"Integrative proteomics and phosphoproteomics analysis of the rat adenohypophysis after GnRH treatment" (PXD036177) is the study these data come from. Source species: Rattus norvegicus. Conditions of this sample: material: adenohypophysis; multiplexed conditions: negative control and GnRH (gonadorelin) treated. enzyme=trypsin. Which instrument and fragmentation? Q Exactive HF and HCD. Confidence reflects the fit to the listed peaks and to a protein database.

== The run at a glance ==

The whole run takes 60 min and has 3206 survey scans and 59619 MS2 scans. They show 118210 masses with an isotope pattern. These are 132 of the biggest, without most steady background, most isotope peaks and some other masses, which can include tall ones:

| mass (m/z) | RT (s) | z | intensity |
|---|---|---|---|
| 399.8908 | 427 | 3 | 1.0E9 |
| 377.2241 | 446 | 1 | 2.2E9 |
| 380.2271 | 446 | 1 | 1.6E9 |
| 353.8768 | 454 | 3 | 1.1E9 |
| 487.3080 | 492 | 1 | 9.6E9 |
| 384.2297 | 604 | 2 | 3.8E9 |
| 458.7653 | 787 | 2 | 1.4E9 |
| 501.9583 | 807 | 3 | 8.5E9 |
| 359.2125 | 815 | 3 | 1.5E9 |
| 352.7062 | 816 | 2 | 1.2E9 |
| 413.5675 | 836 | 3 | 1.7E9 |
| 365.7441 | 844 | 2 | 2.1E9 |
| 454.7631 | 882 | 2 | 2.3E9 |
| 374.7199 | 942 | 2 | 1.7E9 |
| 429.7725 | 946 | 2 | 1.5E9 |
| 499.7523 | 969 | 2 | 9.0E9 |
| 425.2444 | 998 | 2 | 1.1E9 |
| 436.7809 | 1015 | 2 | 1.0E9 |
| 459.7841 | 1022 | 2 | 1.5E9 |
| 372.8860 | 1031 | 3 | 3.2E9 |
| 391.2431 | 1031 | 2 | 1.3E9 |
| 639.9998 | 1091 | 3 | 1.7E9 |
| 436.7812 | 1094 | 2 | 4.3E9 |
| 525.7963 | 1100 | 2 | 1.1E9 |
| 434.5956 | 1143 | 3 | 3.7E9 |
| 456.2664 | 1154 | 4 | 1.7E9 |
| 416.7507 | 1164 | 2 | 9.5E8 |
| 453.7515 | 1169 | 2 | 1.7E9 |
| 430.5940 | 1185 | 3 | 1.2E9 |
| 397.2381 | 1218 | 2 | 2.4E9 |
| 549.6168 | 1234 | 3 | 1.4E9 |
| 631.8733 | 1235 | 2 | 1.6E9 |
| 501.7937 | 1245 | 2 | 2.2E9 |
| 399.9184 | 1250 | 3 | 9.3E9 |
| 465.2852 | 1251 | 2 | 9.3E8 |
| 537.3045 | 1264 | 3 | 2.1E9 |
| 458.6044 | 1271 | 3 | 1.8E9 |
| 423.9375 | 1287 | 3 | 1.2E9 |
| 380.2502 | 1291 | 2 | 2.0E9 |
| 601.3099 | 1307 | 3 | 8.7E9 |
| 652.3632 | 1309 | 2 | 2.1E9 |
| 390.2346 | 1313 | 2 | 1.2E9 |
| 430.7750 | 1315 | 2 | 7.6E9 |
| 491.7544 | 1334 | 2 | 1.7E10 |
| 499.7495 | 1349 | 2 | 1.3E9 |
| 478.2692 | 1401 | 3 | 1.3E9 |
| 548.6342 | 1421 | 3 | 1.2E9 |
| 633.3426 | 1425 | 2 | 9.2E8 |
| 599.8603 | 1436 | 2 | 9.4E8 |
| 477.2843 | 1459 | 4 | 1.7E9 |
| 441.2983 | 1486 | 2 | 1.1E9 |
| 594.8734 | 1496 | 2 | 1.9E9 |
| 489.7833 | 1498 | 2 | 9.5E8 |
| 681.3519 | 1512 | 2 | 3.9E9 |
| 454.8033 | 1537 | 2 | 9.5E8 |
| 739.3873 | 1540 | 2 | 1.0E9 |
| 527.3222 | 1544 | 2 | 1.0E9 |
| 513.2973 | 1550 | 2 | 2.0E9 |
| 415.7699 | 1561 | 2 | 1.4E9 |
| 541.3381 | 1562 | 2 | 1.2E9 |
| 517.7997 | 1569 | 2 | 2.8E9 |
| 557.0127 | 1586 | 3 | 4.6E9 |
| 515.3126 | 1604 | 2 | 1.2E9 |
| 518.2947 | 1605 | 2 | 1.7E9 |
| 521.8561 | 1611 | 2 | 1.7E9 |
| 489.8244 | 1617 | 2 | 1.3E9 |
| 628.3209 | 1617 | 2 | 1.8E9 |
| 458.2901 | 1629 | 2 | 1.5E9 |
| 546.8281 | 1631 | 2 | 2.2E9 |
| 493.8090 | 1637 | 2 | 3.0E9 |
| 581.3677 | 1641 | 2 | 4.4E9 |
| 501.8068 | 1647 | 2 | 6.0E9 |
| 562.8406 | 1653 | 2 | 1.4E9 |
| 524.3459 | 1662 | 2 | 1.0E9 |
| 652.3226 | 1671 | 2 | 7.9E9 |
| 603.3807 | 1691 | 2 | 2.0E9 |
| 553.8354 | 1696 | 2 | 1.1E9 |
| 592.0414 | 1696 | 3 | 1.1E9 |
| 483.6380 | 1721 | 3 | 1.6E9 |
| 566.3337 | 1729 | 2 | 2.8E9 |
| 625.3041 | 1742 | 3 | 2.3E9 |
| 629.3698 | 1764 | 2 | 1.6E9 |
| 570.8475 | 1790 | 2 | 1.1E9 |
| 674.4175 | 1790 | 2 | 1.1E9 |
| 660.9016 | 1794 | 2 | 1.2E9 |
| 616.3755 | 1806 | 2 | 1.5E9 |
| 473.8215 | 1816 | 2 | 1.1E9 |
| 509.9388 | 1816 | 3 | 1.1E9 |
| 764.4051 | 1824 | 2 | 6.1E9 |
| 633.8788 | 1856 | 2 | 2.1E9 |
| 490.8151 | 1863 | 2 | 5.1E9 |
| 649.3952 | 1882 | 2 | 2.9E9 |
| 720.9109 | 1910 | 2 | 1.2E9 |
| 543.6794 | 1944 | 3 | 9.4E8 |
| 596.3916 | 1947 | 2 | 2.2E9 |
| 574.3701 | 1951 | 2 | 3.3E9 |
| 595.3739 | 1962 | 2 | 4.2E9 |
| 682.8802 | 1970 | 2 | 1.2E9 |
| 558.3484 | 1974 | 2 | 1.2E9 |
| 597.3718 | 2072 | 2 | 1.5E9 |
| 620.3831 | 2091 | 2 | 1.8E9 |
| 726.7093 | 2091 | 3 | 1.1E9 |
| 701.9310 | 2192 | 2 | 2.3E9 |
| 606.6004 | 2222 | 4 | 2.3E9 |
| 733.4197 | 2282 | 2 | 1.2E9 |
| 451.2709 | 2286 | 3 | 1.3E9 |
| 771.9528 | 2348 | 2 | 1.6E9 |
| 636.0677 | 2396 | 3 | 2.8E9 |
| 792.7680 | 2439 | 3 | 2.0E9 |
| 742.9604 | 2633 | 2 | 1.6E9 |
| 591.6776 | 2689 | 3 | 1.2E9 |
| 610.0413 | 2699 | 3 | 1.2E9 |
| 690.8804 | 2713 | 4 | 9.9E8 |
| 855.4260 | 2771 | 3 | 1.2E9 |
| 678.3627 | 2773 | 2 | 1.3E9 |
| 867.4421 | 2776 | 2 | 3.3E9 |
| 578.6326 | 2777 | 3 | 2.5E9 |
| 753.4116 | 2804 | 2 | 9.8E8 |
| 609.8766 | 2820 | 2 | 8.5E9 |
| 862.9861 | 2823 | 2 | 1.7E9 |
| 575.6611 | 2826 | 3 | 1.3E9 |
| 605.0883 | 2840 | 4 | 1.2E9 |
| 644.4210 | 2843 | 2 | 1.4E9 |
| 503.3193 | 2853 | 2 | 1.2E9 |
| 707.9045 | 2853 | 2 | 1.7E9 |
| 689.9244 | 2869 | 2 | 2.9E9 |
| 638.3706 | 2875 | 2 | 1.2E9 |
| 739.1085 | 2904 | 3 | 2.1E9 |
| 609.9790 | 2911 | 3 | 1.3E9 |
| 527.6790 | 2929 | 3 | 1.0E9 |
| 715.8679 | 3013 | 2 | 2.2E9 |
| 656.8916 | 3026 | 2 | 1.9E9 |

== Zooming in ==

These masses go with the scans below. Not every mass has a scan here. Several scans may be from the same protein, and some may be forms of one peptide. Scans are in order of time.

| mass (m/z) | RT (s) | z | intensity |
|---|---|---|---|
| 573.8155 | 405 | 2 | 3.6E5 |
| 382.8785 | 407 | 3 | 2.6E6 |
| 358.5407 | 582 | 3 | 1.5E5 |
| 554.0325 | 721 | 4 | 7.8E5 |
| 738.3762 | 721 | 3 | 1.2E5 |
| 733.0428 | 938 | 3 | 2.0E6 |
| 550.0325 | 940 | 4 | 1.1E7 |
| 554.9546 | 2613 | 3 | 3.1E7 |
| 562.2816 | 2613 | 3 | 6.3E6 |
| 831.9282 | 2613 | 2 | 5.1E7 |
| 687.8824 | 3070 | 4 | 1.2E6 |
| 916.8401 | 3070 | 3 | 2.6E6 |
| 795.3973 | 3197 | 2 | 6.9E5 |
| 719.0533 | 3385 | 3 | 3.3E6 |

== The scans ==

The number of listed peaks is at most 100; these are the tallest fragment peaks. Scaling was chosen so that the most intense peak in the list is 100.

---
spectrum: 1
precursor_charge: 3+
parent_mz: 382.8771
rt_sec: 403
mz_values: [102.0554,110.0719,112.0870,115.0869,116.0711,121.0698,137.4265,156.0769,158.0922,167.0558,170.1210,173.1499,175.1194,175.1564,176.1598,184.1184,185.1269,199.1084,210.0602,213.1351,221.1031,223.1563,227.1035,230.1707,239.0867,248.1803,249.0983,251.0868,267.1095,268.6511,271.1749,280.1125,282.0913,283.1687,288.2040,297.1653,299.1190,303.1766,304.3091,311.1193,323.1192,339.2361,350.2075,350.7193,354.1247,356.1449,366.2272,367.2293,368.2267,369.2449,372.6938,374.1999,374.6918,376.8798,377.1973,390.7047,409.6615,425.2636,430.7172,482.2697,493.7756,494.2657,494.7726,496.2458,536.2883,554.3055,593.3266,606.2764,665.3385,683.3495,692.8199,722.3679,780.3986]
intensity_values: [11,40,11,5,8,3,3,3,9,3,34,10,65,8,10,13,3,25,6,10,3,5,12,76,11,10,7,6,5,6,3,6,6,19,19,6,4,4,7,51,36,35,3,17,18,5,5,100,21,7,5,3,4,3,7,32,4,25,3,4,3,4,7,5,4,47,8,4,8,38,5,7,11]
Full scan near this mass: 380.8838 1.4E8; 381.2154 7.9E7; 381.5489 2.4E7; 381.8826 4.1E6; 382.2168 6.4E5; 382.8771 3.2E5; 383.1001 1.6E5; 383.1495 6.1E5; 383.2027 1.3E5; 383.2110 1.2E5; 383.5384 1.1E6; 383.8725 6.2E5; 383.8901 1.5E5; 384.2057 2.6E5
Likeliest peptide: (+229.16)-HPEEHIR
How sure: 90%
Annotated peaks: 175.1194 = y1, 288.2040 = y2, 425.2636 = y3, 213.1351 = y3²⁺, 554.3055 = y4, 683.3495 = y5, 780.3986 = y6, 390.7047 = y6²⁺, 367.2293 = b1, 184.1184 = b1²⁺, 593.3266 = b3, 297.1653 = b3²⁺, 722.3679 = b4, 158.0922 = y1-NH3, 271.1749 = y2-NH3, 268.6511 = y4-H2O²⁺, 665.3385 = y5-H2O, 339.2361 = a1, 376.8798 = precursor-H2O³⁺, 199.1084 = PE-CO internal, 227.1035 = PE internal, 249.0983 = EH-H2O internal, 267.1095 = EH internal, 356.1449 = PEE internal, 102.0554 = E immonium, 110.0719 = H immonium, 112.0870 = R-NH3 immonium, 230.1707 = intact tag

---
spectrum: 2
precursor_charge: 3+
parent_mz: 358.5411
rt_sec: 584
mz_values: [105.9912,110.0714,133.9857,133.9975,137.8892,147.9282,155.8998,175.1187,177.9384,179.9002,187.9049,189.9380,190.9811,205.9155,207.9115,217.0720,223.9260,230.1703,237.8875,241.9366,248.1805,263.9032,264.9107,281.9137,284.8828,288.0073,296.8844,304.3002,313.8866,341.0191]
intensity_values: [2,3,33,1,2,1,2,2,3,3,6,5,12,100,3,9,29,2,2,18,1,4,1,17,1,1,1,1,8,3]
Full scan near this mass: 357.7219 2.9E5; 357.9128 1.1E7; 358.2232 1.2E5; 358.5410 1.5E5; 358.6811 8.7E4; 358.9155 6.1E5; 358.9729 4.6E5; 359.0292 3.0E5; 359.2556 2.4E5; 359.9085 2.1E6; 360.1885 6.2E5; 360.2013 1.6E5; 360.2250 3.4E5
Likeliest peptide: none found

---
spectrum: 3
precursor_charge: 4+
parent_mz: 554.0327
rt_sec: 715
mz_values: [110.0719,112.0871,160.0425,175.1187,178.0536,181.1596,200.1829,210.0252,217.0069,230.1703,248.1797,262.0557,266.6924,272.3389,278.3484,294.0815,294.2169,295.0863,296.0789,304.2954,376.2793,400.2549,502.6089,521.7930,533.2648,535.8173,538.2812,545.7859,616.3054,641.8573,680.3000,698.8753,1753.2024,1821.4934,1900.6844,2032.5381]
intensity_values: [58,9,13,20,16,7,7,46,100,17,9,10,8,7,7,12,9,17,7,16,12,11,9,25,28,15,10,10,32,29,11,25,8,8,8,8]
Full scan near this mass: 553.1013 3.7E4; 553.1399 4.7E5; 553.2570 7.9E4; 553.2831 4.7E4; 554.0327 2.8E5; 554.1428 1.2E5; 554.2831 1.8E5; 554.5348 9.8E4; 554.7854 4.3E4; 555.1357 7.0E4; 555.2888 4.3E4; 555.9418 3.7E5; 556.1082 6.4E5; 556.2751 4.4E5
Likeliest peptide: (+229.16)-K(+229.16)PDEAAPDNHM(+15.99)EGTAR
How sure: 99%
Annotated peaks: 175.1187 = y1, 533.2648 = y5, 680.3000 = y6, 294.2169 = b1²⁺, 400.2549 = b3²⁺, 535.8173 = b6²⁺, 641.8573 = b8²⁺, 698.8753 = b9²⁺, 616.3054 = y6-CH4SO, 110.0719 = H immonium, 112.0871 = R-NH3 immonium, 230.1703 = intact tag

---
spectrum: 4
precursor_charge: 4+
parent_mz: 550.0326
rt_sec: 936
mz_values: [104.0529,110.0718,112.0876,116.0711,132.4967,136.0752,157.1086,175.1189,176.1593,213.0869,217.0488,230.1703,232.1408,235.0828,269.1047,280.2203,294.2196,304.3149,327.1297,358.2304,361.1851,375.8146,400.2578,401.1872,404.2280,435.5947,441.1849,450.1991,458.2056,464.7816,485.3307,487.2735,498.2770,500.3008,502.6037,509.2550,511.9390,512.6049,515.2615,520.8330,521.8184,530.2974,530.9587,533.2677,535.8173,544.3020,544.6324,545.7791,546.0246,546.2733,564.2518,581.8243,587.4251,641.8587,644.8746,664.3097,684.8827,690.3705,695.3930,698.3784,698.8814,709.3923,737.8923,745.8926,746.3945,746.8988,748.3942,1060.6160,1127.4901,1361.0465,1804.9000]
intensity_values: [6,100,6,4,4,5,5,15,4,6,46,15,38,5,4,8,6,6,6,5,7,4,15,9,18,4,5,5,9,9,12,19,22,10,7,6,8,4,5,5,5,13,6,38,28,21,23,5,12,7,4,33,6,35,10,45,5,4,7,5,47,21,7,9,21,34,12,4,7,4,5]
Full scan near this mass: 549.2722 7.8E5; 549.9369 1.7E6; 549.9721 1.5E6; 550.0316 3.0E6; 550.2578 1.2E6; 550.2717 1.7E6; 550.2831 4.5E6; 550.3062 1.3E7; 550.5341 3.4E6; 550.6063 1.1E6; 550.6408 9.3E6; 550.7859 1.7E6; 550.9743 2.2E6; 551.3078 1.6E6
Relative to scan 3, this peptide measures about 16.00 Da lighter. The peaks in common include scan 3's b1²⁺, b3²⁺, b6²⁺, b8²⁺, b9²⁺, y1 and y5. Moved by the same mass: scan 3's y6 to 664.3097.
Likeliest peptide: (+229.16)-K(+229.16)PDEAAPDNHMEGTAR
How sure: 99%
Annotated peaks: 175.1189 = y1, 404.2280 = y4, 533.2677 = y5, 664.3097 = y6, 401.1872 = y7²⁺, 458.2056 = y8²⁺, 1127.4901 = y10, 564.2518 = y10²⁺, 587.4251 = b1, 294.2196 = b1²⁺, 400.2578 = b3²⁺, 464.7816 = b4²⁺, 500.3008 = b5²⁺, 535.8173 = b6²⁺, 641.8587 = b8²⁺, 698.8814 = b9²⁺, 511.9390 = b10³⁺, 157.1086 = y1-H2O, 515.2615 = y5-H2O, 690.3705 = b9-NH3²⁺, 545.7791 = precursor-NH3⁴⁺, 213.0869 = PD internal, 269.1047 = HM internal, 327.1297 = PDN internal, 104.0529 = M immonium, 110.0718 = H immonium, 112.0876 = R-NH3 immonium, 230.1703 = intact tag, 546.0246 = precursor-NH3⁴⁺ 13C, 546.2733 = precursor-NH3⁴⁺ 13C2

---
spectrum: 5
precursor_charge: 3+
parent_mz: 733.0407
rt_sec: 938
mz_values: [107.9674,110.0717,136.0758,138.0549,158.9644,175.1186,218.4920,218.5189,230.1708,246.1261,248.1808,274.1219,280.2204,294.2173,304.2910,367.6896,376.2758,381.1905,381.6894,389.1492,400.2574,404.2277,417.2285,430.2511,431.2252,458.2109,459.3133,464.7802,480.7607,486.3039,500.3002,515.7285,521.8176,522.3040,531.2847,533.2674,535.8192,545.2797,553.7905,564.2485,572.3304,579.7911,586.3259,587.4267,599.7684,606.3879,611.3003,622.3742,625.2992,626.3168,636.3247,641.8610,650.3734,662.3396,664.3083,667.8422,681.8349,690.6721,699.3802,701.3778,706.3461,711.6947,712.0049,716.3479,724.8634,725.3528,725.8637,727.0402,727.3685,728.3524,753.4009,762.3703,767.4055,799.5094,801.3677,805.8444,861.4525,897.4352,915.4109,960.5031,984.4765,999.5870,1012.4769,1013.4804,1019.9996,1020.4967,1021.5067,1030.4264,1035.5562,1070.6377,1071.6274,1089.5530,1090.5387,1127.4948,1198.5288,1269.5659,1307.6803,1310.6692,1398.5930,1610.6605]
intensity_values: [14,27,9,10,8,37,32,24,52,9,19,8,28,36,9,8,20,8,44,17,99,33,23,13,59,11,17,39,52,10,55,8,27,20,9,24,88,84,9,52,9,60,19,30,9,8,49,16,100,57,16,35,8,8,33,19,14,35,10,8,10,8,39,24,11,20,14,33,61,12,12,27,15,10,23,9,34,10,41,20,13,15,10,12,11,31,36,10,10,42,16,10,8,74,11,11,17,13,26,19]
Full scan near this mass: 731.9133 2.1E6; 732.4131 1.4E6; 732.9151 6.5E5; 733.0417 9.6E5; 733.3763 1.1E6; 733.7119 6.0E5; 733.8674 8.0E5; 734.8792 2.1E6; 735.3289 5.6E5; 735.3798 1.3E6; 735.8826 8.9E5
The same neutral mass as scan 4, at another charge and at about the same time. Recurring here: scan 4's b8²⁺, y1, y4, y5, y6, y8²⁺, y10 and y10²⁺.
Likeliest peptide: (+229.16)-K(+229.16)PDEAAPDNHMEGTAR
How sure: 99%
Annotated peaks: 175.1186 = y1, 404.2277 = y4, 533.2674 = y5, 664.3083 = y6, 801.3677 = y7, 915.4109 = y8, 458.2109 = y8²⁺, 1030.4264 = y9, 515.7285 = y9²⁺, 1127.4948 = y10, 564.2485 = y10²⁺, 1198.5288 = y11, 599.7684 = y11²⁺, 1269.5659 = y12, 1398.5930 = y13, 805.8444 = y15²⁺, 587.4267 = b1, 294.2173 = b1²⁺, 799.5094 = b3, 400.2574 = b3²⁺, 464.7802 = b4²⁺, 999.5870 = b5, 500.3002 = b5²⁺, 1070.6377 = b6, 535.8192 = b6²⁺, 641.8610 = b8²⁺, 767.4055 = b10²⁺, 897.4352 = b12²⁺, 727.0402 = precursor-H2O³⁺, 727.3685 = precursor-NH3³⁺, 110.0717 = H immonium, 230.1708 = intact tag

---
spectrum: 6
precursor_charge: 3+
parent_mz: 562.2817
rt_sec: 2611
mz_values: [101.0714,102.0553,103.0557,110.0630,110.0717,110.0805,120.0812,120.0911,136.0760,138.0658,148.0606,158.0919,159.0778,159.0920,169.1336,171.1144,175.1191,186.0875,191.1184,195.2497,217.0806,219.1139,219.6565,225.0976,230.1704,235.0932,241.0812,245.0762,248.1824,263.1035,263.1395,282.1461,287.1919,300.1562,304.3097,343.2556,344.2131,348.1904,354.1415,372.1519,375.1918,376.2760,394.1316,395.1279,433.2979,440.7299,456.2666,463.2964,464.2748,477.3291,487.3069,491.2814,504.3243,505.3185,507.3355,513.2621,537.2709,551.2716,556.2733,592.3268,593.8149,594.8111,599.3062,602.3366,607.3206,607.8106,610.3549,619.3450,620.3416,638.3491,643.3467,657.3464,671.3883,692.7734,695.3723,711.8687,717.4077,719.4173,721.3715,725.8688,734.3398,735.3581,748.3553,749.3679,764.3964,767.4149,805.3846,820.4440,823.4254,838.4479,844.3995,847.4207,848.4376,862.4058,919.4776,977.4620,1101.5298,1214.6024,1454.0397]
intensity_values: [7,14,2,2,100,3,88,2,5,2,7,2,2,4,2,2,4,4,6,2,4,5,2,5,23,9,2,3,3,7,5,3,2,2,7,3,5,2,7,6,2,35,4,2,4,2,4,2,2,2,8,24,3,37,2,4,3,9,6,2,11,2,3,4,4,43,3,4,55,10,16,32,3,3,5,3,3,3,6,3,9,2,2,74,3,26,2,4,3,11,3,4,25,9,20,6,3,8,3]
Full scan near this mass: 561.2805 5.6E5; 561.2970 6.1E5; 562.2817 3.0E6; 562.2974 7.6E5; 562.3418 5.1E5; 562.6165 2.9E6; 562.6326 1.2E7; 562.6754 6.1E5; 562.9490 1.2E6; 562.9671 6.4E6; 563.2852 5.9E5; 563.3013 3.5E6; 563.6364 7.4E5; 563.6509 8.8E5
Likeliest peptide: no confident match

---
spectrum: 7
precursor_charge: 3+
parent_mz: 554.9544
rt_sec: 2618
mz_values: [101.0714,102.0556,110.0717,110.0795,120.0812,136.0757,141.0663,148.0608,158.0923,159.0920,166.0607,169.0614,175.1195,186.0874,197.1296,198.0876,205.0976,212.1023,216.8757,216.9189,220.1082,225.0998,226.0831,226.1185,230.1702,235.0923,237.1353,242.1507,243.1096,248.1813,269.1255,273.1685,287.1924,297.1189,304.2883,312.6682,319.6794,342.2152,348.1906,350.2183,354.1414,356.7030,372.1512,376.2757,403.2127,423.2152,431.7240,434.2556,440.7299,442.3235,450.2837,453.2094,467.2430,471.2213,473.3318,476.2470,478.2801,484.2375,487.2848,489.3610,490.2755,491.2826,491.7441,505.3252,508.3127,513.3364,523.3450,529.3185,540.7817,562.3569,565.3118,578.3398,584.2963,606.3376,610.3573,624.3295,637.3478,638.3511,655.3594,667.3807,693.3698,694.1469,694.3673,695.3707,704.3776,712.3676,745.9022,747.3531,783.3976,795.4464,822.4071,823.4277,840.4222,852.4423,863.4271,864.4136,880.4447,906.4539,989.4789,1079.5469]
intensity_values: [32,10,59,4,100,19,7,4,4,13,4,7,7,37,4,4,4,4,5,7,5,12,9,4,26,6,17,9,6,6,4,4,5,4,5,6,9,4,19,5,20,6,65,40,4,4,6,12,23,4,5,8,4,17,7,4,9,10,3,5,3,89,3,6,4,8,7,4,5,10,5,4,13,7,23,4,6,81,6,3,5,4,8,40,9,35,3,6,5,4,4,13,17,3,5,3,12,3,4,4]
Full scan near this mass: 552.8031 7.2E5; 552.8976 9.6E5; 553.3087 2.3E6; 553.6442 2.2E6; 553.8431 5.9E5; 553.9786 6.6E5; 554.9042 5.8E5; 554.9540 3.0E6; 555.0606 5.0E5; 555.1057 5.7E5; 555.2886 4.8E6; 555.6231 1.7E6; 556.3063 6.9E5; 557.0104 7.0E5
Likeliest peptide: (+229.16)-GFGFGQGAGALVHSE
How sure: 99%
Annotated peaks: 148.0608 = y1, 235.0923 = y2, 372.1512 = y3, 471.2213 = y4, 584.2963 = y5, 712.3676 = y7, 783.3976 = y8, 840.4222 = y9, 287.1924 = b1, 434.2556 = b2, 491.2826 = b3, 638.3511 = b4, 695.3707 = b5, 823.4277 = b6, 880.4447 = b7, 1079.5469 = b10, 354.1414 = y3-H2O, 453.2094 = y4-H2O, 822.4071 = y9-H2O, 863.4271 = b7-NH3, 610.3573 = a4, 667.3807 = a5, 158.0923 = GQ-CO internal, 186.0874 = GQ internal, 205.0976 = FG internal, 225.0998 = HS internal, 237.1353 = VH internal, 242.1507 = GAL internal, 243.1096 = GQG internal, 350.2183 = LVH internal, 101.0714 = Q immonium, 102.0556 = E immonium, 110.0717 = H immonium, 120.0812 = F immonium, 230.1702 = intact tag

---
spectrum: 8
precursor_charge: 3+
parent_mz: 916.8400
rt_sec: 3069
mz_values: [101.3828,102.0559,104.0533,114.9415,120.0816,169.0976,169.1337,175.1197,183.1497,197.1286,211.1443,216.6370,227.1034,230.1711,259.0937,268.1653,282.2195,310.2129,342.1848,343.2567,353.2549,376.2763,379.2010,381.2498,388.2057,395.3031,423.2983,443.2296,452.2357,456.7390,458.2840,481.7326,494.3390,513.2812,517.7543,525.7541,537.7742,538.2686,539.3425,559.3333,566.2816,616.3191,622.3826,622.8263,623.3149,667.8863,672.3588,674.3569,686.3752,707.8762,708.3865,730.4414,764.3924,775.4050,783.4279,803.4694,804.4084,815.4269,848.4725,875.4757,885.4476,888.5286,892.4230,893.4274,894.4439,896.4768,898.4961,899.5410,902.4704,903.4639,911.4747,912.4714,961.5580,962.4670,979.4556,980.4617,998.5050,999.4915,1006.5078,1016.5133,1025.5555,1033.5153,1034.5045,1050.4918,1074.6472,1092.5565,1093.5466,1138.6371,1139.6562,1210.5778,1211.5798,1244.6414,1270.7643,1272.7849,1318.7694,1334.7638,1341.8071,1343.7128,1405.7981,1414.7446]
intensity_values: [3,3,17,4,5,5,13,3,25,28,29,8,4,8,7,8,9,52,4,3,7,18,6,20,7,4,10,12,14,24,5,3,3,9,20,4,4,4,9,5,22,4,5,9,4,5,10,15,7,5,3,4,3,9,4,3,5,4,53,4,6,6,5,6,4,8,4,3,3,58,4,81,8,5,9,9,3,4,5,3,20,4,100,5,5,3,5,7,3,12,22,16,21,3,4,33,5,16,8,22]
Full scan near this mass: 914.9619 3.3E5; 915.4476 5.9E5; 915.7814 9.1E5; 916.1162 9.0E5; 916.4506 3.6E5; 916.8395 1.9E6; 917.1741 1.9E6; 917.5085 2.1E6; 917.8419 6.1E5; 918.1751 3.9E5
Likeliest peptide: (+229.16)-EVTDTQMPLVAPVILPEM(+15.99)YK(+229.16)
How sure: 99%
Annotated peaks: 376.2763 = y1, 539.3425 = y2, 686.3752 = y3, 912.4714 = y5, 456.7390 = y5²⁺, 1025.5555 = y6, 513.2812 = y6²⁺, 1138.6371 = y7, 1334.7638 = y9, 667.8863 = y9²⁺, 1405.7981 = y10, 458.2840 = b2, 559.3333 = b3, 674.3569 = b4, 775.4050 = b5, 903.4639 = b6, 1034.5045 = b7, 1244.6414 = b9, 1343.7128 = b10, 1414.7446 = b11, 848.4725 = y5-CH4SO, 961.5580 = y6-CH4SO, 1074.6472 = y7-CH4SO, 1270.7643 = y9-CH4SO, 1341.8071 = y10-CH4SO, 885.4476 = b6-H2O, 1006.5078 = a7, 169.0976 = AP internal, 169.1337 = PV-CO internal, 183.1497 = PL-CO internal, 197.1286 = PV internal, 211.1443 = PL internal, 227.1034 = PE internal, 268.1653 = VAP internal, 310.2129 = PLV internal, 342.1848 = MPL internal, 381.2498 = PLVA internal, 423.2983 = PVIL internal, 102.0559 = E immonium, 104.0533 = M immonium, 230.1711 = intact tag
Probably co-isolated: (+229.16)-QEEFESIEEALPDTDVLYMTR/3 at m/z 915.45, with 175.1197 = y1, 616.3191 = b3, 892.4230 = b5, 979.4556 = b6, 998.5050 = y8, 1210.5778 = y10

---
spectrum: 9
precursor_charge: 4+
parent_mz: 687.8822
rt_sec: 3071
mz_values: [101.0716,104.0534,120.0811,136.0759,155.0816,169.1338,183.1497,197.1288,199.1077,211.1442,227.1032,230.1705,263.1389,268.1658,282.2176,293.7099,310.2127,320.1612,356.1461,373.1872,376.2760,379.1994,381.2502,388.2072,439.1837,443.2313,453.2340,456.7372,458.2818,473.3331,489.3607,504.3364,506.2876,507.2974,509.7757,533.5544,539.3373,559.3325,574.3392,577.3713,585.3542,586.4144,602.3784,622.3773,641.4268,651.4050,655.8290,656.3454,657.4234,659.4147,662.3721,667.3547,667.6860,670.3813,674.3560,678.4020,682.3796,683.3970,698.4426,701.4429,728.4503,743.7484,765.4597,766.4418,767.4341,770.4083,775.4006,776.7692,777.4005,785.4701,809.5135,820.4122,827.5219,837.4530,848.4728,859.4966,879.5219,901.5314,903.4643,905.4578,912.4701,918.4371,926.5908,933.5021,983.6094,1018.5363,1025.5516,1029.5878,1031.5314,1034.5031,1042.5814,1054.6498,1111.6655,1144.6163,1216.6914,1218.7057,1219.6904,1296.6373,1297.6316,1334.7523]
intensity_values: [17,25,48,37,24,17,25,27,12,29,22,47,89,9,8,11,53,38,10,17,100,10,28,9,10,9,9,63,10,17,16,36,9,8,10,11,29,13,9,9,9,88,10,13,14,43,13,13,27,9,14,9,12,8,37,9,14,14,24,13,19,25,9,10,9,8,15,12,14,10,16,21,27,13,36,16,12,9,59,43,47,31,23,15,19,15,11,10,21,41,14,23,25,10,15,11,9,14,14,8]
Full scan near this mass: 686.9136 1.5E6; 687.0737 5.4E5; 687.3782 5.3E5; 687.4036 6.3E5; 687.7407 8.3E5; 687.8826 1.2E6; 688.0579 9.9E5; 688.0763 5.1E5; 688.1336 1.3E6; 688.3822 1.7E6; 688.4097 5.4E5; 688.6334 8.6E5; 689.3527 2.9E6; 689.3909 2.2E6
Same neutral mass as scan 8, in a different charge state and at about the same time. Recurring here: that scan's b6, b7, y1, y2, y5, y5²⁺, y6 and y9.
Likeliest peptide: (+229.16)-EVTDTQMPLVAPVILPEM(+15.99)YK(+229.16)
How sure: 99%
Annotated peaks: 376.2760 = y1, 539.3373 = y2, 912.4701 = y5, 456.7372 = y5²⁺, 1025.5516 = y6, 1334.7523 = y9, 458.2818 = b2, 559.3325 = b3, 674.3560 = b4, 775.4006 = b5, 903.4643 = b6, 1034.5031 = b7, 622.3773 = y3-CH4SO, 848.4728 = y5-CH4SO, 1219.6904 = y8-H2O, 656.3454 = b4-H2O, 268.1658 = VAP internal, 310.2127 = PLV internal, 381.2502 = PLVA internal, 577.3713 = PLVAPV internal, 101.0716 = Q immonium, 104.0534 = M immonium, 136.0759 = Y immonium, 230.1705 = intact tag

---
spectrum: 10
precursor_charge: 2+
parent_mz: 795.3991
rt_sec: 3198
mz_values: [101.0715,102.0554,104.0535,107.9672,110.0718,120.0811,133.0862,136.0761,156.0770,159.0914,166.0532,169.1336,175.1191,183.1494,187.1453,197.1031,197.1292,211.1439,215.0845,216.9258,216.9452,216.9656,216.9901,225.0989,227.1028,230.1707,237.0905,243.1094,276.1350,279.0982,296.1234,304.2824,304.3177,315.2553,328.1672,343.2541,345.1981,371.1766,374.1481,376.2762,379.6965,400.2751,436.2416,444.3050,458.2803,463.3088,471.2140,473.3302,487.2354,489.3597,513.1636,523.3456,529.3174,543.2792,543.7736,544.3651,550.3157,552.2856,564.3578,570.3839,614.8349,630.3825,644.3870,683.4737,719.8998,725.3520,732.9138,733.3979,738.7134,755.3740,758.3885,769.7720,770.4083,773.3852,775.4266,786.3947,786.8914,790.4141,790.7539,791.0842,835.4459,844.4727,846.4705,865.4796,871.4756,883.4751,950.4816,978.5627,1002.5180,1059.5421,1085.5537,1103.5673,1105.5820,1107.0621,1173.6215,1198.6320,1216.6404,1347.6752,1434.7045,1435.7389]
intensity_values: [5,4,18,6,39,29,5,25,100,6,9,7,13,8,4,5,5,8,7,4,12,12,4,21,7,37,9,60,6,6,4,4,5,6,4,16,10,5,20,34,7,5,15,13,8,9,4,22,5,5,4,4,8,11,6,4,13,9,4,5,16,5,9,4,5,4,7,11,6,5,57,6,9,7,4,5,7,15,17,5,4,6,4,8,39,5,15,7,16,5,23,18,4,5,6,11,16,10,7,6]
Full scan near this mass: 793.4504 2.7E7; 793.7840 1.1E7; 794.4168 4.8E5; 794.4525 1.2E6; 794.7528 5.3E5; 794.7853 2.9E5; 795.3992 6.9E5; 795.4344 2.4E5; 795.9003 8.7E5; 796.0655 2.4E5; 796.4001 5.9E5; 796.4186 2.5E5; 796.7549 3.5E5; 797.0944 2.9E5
Likeliest peptide: (+229.16)-DLANDIMTLMSH
How sure: 99%
Annotated peaks: 156.0770 = y1, 243.1094 = y2, 374.1481 = y3, 487.2354 = y4, 345.1981 = b1, 458.2803 = b2, 529.3174 = b3, 758.3885 = b5, 871.4756 = b6, 1002.5180 = b7, 1103.5673 = b8, 1216.6404 = b9, 1347.6752 = b10, 1434.7045 = b11, 225.0989 = y2-H2O, 1085.5537 = b8-H2O, 1198.6320 = b9-H2O, 786.3947 = precursor-H2O²⁺, 786.8914 = precursor-NH3²⁺, 104.0535 = M immonium, 110.0718 = H immonium, 230.1707 = intact tag

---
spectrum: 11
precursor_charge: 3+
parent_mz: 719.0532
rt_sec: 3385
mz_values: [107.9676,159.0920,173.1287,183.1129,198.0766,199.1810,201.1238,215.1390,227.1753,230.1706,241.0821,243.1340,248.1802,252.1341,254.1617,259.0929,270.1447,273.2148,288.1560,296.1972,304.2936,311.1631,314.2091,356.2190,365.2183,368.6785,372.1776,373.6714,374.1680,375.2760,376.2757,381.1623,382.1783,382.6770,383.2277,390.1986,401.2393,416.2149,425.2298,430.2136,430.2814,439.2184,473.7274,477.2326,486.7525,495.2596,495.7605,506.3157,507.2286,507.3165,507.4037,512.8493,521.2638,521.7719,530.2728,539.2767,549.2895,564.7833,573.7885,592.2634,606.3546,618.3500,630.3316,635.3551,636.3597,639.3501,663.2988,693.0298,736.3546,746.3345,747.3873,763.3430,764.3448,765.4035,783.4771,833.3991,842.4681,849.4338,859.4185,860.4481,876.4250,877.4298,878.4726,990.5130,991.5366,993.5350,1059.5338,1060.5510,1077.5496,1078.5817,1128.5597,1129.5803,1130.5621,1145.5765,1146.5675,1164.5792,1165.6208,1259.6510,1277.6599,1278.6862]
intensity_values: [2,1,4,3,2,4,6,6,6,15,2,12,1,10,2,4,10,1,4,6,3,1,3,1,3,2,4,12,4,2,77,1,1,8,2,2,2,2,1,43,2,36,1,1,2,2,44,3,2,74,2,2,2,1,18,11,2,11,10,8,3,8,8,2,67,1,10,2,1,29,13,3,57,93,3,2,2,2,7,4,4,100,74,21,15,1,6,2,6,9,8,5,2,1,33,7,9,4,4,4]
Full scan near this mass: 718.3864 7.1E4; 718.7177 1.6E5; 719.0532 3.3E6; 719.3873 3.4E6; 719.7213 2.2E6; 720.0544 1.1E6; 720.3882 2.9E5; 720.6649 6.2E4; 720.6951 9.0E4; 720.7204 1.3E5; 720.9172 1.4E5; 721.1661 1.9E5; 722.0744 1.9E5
Likeliest peptide: (+229.16)-C(+57.02)SDATLLSSLLEEMK(+229.16)
How sure: 99%
Annotated peaks: 376.2757 = y1, 507.3165 = y2, 254.1617 = y2²⁺, 636.3597 = y3, 765.4035 = y4, 390.1986 = b1, 477.2326 = b2, 592.2634 = b3, 663.2988 = b4, 764.3448 = b5, 877.4298 = b6, 990.5130 = b7, 1077.5496 = b8, 1164.5792 = b9, 1277.6599 = b10, 618.3500 = y3-H2O, 747.3873 = y4-H2O, 746.3345 = b5-H2O, 859.4185 = b6-H2O, 1059.5338 = b8-H2O, 1146.5675 = b9-H2O, 1259.6510 = b10-H2O, 736.3546 = a5, 849.4338 = a6, 173.1287 = LS-CO internal, 183.1129 = LS-H2O internal, 199.1810 = LL-CO internal, 201.1238 = LS internal, 215.1390 = TL internal, 227.1753 = LL internal, 241.0821 = EE-H2O internal, 243.1340 = LE internal, 259.0929 = EE internal, 270.1447 = LSS-H2O internal, 288.1560 = LSS internal, 296.1972 = LLS-H2O internal, 314.2091 = LLS internal, 356.2190 = LLE internal, 372.1776 = LEE internal, 401.2393 = LLSS internal, 230.1706 = intact tag

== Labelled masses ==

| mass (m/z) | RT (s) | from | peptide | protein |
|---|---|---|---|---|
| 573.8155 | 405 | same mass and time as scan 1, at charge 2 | (+229.16)-HPEEHIR | Zhx2 |
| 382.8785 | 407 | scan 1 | (+229.16)-HPEEHIR | Zhx2 |
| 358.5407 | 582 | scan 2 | unknown | - |
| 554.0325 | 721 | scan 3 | (+229.16)-K(+229.16)PDEAAPDNHM(+15.99)EGTAR | Zhx2 |
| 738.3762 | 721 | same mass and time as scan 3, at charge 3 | (+229.16)-K(+229.16)PDEAAPDNHM(+15.99)EGTAR | Zhx2 |
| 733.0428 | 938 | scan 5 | (+229.16)-K(+229.16)PDEAAPDNHMEGTAR | Zhx2 |
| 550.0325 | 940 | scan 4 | (+229.16)-K(+229.16)PDEAAPDNHMEGTAR | Zhx2 |
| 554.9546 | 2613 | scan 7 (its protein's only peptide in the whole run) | (+229.16)-GFGFGQGAGALVHSE | Csrp1 (rests on one peptide) |
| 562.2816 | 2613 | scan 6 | unknown | - |
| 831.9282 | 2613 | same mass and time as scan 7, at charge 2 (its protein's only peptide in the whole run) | (+229.16)-GFGFGQGAGALVHSE | Csrp1 (rests on one peptide) |
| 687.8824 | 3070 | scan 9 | (+229.16)-EVTDTQMPLVAPVILPEM(+15.99)YK(+229.16) | Ipo9 |
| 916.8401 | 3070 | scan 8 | (+229.16)-EVTDTQMPLVAPVILPEM(+15.99)YK(+229.16) | Ipo9 |
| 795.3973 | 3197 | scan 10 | (+229.16)-DLANDIMTLMSH | Ap3d1 |
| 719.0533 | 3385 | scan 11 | (+229.16)-C(+57.02)SDATLLSSLLEEMK(+229.16) | Ap3d1 |

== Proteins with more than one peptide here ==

- Scans 1, 3, 4 and 5: 2 peptides of Zinc fingers and homeoboxes protein 2 (Zhx2, Q80VX4). These scans cover residues 202-217 and 301-307 of its 836 residues.
- Scans 10 and 11: 2 peptides of AP-3 complex subunit delta-1 (Ap3d1, F7F0K5). These scans cover residues 146-157 and 1184-1198 of its 1204 residues.